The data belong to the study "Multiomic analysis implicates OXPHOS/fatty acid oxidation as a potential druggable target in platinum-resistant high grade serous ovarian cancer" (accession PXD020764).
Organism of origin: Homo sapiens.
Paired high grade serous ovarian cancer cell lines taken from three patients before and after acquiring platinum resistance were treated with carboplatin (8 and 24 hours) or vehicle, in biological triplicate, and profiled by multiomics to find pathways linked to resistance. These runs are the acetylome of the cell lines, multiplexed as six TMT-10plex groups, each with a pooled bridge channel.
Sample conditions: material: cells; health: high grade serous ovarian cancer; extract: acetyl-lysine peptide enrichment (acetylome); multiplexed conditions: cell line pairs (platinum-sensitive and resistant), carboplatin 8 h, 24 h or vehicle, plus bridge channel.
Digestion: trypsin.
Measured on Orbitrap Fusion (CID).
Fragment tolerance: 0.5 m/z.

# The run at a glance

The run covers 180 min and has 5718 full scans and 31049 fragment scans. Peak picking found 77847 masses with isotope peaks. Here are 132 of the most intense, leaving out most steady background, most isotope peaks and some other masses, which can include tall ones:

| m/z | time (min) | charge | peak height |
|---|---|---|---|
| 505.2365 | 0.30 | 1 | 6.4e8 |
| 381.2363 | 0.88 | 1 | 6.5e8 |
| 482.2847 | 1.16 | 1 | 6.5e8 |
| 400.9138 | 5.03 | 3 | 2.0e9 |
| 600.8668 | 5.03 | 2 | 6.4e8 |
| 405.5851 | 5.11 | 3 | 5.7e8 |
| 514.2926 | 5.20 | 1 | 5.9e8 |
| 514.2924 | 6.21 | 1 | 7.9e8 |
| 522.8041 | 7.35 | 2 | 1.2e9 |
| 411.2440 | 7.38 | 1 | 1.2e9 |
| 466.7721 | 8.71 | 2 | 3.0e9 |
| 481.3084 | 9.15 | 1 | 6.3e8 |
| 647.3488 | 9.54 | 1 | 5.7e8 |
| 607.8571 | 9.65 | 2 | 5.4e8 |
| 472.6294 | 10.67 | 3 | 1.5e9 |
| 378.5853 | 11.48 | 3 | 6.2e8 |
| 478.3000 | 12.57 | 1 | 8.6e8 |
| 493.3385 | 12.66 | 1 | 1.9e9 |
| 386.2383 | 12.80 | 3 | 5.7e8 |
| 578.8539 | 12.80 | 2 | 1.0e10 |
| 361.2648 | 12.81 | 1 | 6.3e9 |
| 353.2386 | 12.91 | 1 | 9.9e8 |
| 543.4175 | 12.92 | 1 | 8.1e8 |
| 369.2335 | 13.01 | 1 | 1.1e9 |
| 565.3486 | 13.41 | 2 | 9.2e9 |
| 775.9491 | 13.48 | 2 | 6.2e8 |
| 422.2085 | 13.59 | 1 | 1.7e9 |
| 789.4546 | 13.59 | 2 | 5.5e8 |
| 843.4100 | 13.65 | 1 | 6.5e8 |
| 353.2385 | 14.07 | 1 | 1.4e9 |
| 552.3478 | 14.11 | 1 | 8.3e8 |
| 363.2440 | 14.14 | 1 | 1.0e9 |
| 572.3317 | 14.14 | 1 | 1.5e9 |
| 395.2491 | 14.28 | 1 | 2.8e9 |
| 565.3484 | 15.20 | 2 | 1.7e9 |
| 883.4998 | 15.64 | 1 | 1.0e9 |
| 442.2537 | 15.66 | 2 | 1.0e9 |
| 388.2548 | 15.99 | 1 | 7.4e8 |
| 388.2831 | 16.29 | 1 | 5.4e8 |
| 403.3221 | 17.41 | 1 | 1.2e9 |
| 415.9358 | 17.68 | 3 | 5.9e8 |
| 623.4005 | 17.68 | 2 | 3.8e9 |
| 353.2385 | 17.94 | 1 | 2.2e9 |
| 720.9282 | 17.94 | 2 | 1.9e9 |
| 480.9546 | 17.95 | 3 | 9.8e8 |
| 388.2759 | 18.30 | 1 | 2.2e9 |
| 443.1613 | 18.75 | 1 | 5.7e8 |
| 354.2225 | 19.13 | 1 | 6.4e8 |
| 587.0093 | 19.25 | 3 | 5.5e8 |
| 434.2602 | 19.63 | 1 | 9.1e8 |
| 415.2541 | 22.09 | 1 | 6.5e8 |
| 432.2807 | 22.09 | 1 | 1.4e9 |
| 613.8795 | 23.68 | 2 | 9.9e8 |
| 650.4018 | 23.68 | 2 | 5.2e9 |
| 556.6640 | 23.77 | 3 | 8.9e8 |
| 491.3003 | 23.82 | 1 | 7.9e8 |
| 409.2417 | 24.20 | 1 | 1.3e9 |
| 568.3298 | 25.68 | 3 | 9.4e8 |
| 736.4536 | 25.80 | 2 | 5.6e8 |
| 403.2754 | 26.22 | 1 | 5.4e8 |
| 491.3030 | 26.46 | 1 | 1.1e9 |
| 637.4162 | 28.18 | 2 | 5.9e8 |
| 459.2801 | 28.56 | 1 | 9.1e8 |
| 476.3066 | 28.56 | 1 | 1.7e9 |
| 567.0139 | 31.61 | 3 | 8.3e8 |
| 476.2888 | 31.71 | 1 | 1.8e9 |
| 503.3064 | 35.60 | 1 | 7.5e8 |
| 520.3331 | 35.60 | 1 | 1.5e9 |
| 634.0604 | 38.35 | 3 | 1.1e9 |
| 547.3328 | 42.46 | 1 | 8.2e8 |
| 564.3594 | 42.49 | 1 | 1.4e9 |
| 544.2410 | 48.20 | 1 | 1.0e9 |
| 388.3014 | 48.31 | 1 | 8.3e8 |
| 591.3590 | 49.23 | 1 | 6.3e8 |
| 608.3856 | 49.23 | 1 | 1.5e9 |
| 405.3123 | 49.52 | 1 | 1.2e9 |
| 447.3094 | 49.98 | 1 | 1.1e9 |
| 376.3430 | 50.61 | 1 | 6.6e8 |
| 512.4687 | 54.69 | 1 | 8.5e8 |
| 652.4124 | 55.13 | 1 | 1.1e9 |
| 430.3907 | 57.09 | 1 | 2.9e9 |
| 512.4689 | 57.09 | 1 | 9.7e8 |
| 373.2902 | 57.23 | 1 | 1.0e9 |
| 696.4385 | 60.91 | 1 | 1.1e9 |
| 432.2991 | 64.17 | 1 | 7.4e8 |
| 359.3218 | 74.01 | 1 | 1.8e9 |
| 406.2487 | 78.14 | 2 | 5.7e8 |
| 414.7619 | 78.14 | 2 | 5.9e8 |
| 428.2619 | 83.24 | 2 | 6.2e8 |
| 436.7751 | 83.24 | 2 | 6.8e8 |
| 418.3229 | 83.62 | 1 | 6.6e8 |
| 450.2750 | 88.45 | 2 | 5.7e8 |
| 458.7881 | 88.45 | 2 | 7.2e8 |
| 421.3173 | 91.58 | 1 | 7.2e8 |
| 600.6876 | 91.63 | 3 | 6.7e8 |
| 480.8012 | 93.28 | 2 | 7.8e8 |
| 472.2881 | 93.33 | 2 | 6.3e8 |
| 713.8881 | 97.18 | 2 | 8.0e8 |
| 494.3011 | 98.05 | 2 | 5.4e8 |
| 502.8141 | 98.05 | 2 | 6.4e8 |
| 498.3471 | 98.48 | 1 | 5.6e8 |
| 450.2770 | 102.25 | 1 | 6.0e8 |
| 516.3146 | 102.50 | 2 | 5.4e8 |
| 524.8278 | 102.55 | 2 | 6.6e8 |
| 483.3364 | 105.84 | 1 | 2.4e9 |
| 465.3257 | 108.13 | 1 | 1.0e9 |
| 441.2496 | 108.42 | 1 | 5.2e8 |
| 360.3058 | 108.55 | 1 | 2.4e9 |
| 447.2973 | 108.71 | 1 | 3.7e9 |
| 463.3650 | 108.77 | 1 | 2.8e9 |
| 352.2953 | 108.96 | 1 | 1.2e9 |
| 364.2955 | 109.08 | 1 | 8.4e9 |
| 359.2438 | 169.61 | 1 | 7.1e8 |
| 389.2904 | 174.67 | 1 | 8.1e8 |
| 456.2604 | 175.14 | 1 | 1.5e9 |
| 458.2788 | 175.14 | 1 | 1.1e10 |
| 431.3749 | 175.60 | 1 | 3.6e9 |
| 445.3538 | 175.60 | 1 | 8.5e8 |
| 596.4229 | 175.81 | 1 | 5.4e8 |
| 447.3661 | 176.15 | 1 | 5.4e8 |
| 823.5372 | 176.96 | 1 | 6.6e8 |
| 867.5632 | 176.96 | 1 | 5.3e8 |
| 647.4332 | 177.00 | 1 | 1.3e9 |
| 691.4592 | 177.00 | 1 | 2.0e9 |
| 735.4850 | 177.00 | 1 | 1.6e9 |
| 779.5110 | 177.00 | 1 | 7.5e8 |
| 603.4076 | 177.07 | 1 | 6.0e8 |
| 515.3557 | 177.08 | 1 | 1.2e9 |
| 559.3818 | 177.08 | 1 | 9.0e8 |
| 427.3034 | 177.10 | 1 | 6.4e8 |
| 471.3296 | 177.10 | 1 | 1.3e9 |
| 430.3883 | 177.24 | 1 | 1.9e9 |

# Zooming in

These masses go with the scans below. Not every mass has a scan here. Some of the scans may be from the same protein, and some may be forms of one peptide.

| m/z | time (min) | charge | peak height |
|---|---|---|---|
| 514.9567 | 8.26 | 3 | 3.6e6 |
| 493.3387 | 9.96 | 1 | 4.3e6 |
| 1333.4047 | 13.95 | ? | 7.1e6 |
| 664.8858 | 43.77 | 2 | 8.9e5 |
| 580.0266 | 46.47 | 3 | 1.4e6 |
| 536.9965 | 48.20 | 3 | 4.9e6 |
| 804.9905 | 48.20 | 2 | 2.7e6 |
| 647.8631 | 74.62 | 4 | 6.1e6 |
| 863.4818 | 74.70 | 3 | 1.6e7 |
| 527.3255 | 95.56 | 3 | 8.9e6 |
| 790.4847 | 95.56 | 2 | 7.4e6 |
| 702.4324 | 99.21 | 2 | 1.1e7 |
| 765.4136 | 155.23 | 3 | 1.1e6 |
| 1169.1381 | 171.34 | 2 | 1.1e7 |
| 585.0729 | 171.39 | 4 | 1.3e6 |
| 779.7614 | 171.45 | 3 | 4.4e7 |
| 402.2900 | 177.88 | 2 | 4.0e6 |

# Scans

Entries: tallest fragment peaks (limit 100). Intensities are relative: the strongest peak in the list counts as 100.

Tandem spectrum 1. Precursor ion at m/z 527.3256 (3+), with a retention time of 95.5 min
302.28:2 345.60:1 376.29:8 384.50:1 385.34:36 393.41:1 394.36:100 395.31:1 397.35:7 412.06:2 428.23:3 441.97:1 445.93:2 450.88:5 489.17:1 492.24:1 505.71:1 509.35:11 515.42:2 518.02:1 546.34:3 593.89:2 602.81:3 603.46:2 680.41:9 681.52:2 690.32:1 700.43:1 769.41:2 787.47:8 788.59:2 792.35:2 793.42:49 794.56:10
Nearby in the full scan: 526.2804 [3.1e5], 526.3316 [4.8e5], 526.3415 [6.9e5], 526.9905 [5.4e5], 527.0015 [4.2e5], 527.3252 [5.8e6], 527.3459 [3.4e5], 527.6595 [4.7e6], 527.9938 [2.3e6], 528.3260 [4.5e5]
Candidate: (tmt)-FFGVIPSGK(ac)K(tmt)
Assignment confidence: 0.99
Fragment matches: 394.36 [y5++], 793.42 [b5], 385.34 [y5-H2O++], 794.56 [b5 iso1], 680.41 [b4], 787.47 [y5], 376.29 [y1], 397.35 [b5++], 450.88 [y6++], 546.34 [y2], 603.46 [y3], 681.52 [b4 iso1], 788.59 [y5 iso1]

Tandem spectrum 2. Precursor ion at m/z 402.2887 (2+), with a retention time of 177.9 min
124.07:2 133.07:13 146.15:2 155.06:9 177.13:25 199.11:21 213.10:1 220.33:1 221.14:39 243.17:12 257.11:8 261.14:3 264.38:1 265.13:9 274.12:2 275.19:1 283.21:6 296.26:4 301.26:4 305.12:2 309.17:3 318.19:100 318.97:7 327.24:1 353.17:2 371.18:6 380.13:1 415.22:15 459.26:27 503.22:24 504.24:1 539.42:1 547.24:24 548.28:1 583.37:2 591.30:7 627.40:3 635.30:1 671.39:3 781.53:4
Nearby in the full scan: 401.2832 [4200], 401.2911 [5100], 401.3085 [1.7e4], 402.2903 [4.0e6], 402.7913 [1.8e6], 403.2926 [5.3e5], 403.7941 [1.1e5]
Candidate: none found

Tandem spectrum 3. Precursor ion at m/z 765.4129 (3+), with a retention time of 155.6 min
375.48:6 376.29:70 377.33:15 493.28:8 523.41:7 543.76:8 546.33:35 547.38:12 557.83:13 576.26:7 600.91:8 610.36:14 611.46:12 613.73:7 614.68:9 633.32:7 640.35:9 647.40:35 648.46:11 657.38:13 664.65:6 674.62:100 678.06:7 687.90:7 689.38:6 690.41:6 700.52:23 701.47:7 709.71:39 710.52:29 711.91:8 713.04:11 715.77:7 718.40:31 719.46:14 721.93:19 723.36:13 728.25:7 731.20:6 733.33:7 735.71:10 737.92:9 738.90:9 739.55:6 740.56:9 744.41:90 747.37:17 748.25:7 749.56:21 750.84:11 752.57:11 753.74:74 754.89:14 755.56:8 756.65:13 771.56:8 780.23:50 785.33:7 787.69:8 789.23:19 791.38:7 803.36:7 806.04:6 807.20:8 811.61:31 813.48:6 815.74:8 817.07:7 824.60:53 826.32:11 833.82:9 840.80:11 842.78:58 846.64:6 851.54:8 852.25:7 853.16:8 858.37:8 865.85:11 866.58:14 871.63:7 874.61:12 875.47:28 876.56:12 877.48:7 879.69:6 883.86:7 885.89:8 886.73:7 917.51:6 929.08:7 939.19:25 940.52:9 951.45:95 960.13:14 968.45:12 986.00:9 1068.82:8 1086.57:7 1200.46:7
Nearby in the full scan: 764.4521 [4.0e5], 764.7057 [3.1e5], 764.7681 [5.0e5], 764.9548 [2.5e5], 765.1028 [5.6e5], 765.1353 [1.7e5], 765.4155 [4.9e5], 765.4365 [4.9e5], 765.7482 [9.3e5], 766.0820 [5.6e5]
Candidate: (tmt)-DFGNYLFNFASAATK(ac)K(tmt)
Assignment confidence: 0.99
Fragment matches: 674.62 [b9++], 744.41 [b11-H2O++], 753.74 [b11++], 376.29 [y1], 824.60 [b13++], 709.71 [b10++], 647.40 [y3], 546.33 [y2], 718.40 [y4], 377.33 [y1 iso1], 719.46 [y4 iso1], 960.13 [b15++], 547.38 [y2 iso1], 865.85 [b14-H2O++], 826.32 [b5], 648.46 [y3 iso1], 600.91 [b8++], 1200.46 [b8], 1086.57 [b7]

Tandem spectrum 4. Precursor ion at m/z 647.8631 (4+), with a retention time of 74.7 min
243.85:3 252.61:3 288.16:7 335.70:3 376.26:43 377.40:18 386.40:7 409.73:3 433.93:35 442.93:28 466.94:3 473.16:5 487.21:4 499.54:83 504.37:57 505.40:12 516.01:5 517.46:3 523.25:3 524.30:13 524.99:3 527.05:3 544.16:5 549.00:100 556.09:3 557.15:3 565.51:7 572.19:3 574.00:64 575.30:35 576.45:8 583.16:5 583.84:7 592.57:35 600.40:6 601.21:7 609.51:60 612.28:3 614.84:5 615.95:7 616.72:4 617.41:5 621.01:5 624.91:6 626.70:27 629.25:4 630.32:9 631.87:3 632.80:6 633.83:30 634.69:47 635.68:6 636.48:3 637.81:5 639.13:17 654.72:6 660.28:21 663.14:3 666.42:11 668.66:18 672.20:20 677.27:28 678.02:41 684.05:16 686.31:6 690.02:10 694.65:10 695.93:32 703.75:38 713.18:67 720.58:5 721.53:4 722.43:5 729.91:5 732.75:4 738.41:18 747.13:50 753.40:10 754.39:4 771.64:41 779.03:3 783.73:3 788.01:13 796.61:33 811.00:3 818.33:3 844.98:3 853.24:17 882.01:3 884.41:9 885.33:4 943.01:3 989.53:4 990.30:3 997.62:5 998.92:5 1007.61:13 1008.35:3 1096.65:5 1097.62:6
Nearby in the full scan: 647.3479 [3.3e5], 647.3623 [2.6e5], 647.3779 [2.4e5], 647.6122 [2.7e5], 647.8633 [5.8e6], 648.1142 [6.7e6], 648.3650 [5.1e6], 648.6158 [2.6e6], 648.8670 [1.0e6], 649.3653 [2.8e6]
Candidate: (tmt)-AAQK(ac)TLLVSTSAVDNNEAQK(tmt)
Assignment confidence: 0.99
Fragment matches: 549.00 [b8++], 499.54 [b7++], 713.18 [b12-H2O++], 574.00 [y8++], 609.51 [y9++], 504.37 [y2], 747.13 [y12++], 376.26 [y1], 771.64 [b13++ or b5], 703.75 [y11++], 575.30 [y3], 592.57 [b9++], 796.61 [y13++], 442.93 [b6++], 853.24 [y14++], 524.30 [y7++], 1007.61 [b17++], 505.40 [y2 iso1], 753.40 [b5-H2O], 884.41 [b6], 576.45 [y3 iso1], 997.62 [b7], 1096.65 [b8], 885.33 [b6 iso1], 818.33 [y5]

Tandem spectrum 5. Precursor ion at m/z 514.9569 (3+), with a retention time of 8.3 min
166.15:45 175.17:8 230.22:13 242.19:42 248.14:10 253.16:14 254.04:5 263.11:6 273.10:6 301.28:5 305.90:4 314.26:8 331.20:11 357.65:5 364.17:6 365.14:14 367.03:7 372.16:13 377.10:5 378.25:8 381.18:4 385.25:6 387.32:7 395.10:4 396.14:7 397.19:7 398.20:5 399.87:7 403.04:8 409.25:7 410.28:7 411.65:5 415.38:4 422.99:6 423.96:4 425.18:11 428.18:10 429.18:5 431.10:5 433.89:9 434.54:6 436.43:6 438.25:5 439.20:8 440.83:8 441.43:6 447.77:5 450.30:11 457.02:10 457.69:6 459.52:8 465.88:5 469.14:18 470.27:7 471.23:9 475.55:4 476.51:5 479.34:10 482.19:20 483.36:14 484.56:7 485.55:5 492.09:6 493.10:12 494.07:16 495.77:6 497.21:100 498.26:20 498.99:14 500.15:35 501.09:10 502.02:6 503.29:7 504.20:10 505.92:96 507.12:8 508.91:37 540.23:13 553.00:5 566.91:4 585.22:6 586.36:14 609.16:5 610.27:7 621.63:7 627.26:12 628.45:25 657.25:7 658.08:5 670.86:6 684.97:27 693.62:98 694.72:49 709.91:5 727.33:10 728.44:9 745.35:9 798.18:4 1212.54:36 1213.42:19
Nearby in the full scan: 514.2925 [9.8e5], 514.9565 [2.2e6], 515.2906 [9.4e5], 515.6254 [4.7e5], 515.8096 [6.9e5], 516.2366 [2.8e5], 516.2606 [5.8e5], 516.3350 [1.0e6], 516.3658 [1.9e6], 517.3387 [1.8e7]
Candidate: (tmt)-AAPASTK(ac)QADRR
Assignment confidence: 0.99
Fragment matches: 166.15 [y2++], 508.91 [precursor-H2O+++], 1212.54 [b10], 500.15 [y4-NH3], 684.97 [b11++], 1213.42 [b10 iso1], 469.14 [b3], 365.14 [b6++], 586.36 [y10++], 540.23 [b4], 372.16 [b2], 627.26 [b5], 331.20 [y2], 501.09 [y4-NH3 iso1], 428.18 [y3-H2O], 457.02 [b11+++], 175.17 [y1], 470.27 [b3 iso1], 273.10 [a1]

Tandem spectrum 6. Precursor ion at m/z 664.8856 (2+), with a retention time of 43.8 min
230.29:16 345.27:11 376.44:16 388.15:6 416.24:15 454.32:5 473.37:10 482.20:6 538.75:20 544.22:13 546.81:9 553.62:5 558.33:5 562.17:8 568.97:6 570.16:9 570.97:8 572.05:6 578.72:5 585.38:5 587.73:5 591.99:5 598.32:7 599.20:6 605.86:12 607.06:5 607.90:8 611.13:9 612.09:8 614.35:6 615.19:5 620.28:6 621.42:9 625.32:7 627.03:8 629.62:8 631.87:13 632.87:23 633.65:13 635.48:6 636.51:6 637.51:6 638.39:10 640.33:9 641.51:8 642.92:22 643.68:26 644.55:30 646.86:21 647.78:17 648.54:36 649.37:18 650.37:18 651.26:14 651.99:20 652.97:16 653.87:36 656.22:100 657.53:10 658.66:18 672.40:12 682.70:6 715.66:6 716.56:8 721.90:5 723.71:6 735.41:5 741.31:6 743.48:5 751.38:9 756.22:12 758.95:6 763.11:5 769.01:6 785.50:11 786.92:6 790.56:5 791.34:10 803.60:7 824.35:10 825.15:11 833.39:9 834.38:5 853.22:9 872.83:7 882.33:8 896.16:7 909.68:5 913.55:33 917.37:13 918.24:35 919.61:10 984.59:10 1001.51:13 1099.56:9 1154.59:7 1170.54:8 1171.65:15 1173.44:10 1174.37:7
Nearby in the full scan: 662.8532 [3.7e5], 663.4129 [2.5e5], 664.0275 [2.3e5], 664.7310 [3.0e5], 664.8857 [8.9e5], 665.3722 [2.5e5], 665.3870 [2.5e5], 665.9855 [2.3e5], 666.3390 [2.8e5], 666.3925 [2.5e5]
Candidate: (tmt)-WQQLQAK(ac)R
Assignment confidence: 0.99
Fragment matches: 656.22 [precursor-H2O++], 913.55 [y7], 416.24 [b1 or y3], 544.22 [b2 or y4], 672.40 [b3], 785.50 [y6], 345.27 [y2], 657.53 [y5], 984.59 [b6], 640.33 [y5-NH3], 1154.59 [b7], 388.15 [a1]

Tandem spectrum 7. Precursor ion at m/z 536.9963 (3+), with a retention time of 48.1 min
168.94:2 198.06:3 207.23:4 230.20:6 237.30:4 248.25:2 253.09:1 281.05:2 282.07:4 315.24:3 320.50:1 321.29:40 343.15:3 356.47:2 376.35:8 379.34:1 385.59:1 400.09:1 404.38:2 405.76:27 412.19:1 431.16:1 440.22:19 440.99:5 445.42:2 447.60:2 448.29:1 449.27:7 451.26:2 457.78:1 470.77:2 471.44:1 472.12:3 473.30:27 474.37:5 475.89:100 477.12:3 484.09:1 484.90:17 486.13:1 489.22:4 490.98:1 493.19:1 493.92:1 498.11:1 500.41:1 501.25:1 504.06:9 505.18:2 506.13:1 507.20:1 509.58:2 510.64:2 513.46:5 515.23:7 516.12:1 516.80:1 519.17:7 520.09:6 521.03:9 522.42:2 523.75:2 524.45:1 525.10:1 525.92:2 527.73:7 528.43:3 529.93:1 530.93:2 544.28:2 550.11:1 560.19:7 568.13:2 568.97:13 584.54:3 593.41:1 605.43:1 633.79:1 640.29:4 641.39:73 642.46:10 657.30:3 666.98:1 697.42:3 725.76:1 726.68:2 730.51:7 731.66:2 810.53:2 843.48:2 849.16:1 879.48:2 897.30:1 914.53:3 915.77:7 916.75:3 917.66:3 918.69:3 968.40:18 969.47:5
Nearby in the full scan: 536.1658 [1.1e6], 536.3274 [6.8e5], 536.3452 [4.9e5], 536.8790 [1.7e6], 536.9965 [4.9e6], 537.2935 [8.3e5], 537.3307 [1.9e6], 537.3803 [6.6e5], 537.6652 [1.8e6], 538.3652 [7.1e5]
Candidate: (tmt)-PELAK(ac)SAPAPK(tmt)
Assignment confidence: 0.99
Fragment matches: 475.89 [b7-H2O++], 641.39 [y4], 321.29 [y4++], 473.30 [y2], 405.76 [b5++], 440.22 [b6-H2O++], 968.40 [b7], 484.90 [b7++], 568.97 [b9++], 642.46 [y4 iso1], 521.03 [y8++], 376.35 [y1], 449.27 [b6++], 474.37 [y2 iso1], 640.29 [b4], 810.53 [b5]

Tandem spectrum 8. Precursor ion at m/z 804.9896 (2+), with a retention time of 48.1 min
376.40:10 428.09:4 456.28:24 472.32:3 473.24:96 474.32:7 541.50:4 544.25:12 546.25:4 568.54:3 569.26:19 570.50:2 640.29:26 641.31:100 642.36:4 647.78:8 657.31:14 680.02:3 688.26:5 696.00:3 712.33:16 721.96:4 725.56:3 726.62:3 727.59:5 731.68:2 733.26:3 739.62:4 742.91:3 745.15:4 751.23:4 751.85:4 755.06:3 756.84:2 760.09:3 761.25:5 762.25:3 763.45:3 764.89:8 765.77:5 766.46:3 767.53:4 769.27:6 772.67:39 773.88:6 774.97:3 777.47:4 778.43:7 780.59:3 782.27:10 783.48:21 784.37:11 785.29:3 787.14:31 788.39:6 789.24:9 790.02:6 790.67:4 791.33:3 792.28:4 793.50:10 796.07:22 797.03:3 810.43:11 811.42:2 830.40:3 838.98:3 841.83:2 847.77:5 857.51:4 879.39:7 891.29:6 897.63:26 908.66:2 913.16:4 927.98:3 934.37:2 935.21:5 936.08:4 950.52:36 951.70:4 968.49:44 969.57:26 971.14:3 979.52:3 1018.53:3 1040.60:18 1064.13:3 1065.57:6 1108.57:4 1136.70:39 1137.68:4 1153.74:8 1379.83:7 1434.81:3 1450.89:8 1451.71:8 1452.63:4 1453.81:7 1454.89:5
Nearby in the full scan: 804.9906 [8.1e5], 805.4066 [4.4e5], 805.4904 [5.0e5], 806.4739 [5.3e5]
Same neutral mass as scan 7, at another charge and at about the same time. Shared peaks include that scan's b4, b5, b7, y1, y2 and y4.
Candidate: (tmt)-PELAK(ac)SAPAPK(tmt)
Assignment confidence: 0.99
Fragment matches: 641.31 [y4], 473.24 [y2], 968.49 [b7], 1136.70 [b9], 950.52 [b7-H2O], 640.29 [b4], 897.63 [b6], 969.57 [y7], 456.28 [b2 or y2-NH3], 796.07 [precursor-H2O++], 569.26 [b3], 1040.60 [y8], 712.33 [y5], 544.25 [y3], 810.43 [b5], 793.50 [b5-NH3], 376.40 [y1], 1153.74 [y9], 879.39 [b6-H2O], 474.32 [y2 iso1], 1065.57 [b8], 642.36 [y4 iso1], 1137.68 [b9 iso1], 1108.57 [a9], 951.70 [b7-H2O iso1], 811.42 [b5 iso1]

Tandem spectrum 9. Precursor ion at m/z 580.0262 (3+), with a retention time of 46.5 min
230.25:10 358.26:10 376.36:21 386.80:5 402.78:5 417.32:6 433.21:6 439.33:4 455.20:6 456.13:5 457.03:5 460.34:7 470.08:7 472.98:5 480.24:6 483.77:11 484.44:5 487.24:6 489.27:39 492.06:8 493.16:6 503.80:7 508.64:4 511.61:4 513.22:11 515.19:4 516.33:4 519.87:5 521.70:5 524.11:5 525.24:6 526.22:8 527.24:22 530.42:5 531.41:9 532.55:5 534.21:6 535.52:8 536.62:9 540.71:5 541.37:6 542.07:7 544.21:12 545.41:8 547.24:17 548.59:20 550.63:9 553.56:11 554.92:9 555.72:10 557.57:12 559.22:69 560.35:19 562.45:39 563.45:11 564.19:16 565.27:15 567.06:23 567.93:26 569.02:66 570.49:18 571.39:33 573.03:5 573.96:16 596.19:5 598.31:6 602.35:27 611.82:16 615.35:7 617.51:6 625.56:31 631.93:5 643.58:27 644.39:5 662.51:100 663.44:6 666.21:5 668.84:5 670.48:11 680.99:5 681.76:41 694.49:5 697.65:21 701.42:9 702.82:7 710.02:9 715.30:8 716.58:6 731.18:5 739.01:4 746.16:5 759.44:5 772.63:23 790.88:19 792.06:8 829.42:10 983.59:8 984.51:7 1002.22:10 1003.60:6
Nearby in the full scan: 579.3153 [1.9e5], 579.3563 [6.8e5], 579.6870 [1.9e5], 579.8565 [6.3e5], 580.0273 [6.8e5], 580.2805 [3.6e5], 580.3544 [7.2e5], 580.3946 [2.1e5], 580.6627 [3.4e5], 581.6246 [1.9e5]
Candidate: (tmt)-ETLQQHK(ac)LLK(tmt)
Assignment confidence: 0.99
Fragment matches: 569.02 [b7++], 681.76 [b9++], 489.27 [y2], 625.56 [b8++], 602.35 [y3], 772.63 [y4], 376.36 [y1], 483.77 [b6++], 829.42 [b5], 358.26 [y1-H2O], 701.42 [b4], 460.34 [b2]

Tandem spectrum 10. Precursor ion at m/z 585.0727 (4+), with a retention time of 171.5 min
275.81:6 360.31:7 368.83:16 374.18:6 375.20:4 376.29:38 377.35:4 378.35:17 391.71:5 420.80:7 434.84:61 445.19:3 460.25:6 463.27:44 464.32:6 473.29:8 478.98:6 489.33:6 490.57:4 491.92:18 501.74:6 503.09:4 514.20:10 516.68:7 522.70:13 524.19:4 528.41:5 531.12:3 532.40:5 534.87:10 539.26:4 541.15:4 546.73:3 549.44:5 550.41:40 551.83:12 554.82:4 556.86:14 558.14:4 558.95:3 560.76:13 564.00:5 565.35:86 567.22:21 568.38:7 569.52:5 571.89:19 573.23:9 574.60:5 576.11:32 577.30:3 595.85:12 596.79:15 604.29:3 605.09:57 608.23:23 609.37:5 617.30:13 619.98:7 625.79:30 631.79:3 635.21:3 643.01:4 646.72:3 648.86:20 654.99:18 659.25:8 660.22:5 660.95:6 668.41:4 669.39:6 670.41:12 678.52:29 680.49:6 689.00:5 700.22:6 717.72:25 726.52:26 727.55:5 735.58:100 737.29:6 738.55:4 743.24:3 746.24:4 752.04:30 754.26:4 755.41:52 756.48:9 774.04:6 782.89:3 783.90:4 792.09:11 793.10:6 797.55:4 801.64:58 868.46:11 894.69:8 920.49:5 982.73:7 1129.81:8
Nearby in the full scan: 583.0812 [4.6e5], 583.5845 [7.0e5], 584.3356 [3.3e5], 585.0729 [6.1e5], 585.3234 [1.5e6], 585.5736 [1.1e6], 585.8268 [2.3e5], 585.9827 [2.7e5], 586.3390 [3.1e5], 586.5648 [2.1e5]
Candidate: (tmt)-YSQFINFPIYVWSSK(tmt)
Assignment confidence: 0.99
Fragment matches: 735.58 [y10++], 565.35 [b7++], 434.84 [b5++], 801.64 [b11++], 605.09 [y8++], 755.41 [b4], 463.27 [y2], 550.41 [y3], 376.29 [y1], 752.04 [b10++], 678.52 [y9++], 726.52 [y10-H2O++], 608.23 [b3], 491.92 [b6++], 378.35 [b4++], 368.83 [y4++], 595.85 [y8-H2O++], 670.41 [b9++], 868.46 [b5], 792.09 [y11++], 756.48 [b4 iso1], 464.32 [y2 iso1], 609.37 [b3 iso1], 377.35 [y1 iso1]

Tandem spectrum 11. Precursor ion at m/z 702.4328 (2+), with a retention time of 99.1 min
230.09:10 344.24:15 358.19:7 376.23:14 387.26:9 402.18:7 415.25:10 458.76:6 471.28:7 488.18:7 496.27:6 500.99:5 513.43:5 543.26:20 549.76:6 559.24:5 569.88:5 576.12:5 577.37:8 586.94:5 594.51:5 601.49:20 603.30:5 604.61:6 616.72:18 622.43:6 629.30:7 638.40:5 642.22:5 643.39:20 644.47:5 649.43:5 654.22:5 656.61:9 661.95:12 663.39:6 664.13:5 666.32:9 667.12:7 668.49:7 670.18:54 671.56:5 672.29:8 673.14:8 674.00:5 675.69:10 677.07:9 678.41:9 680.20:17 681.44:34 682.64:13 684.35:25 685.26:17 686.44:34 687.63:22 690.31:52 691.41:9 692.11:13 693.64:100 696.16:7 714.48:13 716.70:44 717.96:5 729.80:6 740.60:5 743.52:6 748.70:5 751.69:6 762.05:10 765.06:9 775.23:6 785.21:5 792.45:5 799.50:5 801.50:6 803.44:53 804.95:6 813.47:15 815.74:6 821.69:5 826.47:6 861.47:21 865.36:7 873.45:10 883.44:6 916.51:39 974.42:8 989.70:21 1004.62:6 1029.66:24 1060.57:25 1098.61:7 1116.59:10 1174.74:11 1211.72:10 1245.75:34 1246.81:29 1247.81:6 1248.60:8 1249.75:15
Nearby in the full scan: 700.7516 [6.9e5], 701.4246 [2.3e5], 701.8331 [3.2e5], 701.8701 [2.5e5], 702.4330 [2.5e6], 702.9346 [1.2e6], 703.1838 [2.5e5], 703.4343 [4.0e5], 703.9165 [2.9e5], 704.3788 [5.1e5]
Candidate: (tmt)-NAQFIIISLR
Assignment confidence: 0.99
Fragment matches: 693.64 [precursor-H2O++], 803.44 [b5], 690.31 [b4], 916.51 [b6], 1060.57 [y9], 1029.66 [b7], 861.47 [y7], 989.70 [y8], 543.26 [b3], 601.49 [y5], 344.24 [b1], 714.48 [y6], 1116.59 [b8], 415.25 [b2], 1211.72 [b9-H2O], 387.26 [a2], 691.41 [b4 iso1], 672.29 [b4-H2O], 1098.61 [b8-H2O], 488.18 [y4], 471.28 [y4-NH3]

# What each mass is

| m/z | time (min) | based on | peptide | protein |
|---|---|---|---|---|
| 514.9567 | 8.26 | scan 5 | (tmt)-AAPASTK(ac)QADRR | NUMA1 |
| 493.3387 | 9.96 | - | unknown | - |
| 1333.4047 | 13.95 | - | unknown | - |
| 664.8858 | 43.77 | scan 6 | (tmt)-WQQLQAK(ac)R | PRPF8 |
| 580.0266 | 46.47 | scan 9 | (tmt)-ETLQQHK(ac)LLK(tmt) | HSP90B1 (or a close relative) |
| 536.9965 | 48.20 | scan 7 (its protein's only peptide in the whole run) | (tmt)-PELAK(ac)SAPAPK(tmt) | H2BC13 (rests on one peptide) |
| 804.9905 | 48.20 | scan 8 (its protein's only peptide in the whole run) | (tmt)-PELAK(ac)SAPAPK(tmt) | H2BC13 (rests on one peptide) |
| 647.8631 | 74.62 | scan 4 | (tmt)-AAQK(ac)TLLVSTSAVDNNEAQK(tmt) | RBM26 |
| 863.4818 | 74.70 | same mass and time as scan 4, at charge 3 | (tmt)-AAQK(ac)TLLVSTSAVDNNEAQK(tmt) | RBM26 |
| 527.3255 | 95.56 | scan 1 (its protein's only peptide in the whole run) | (tmt)-FFGVIPSGK(ac)K(tmt) | RFC1 (rests on one peptide) |
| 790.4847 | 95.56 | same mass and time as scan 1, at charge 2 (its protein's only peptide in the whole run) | (tmt)-FFGVIPSGK(ac)K(tmt) | RFC1 (rests on one peptide) |
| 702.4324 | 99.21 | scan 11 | (tmt)-NAQFIIISLR | SMC4 |
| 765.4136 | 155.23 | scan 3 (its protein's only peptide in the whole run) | (tmt)-DFGNYLFNFASAATK(ac)K(tmt) | SYAP1 (rests on one peptide) |
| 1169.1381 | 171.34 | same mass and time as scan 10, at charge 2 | (tmt)-YSQFINFPIYVWSSK(tmt) | HSP90B1 |
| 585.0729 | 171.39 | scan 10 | (tmt)-YSQFINFPIYVWSSK(tmt) | HSP90B1 |
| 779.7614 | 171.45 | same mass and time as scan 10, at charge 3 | (tmt)-YSQFINFPIYVWSSK(tmt) | HSP90B1 |
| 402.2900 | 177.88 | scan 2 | unknown | - |

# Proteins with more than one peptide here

- Scans 9 and 10: 2 peptides of Endoplasmin (HSP90B1, P14625). These scans cover residues 271-285 and 449-458 of its 803 residues. 1 of the peptides could also come from a close relative.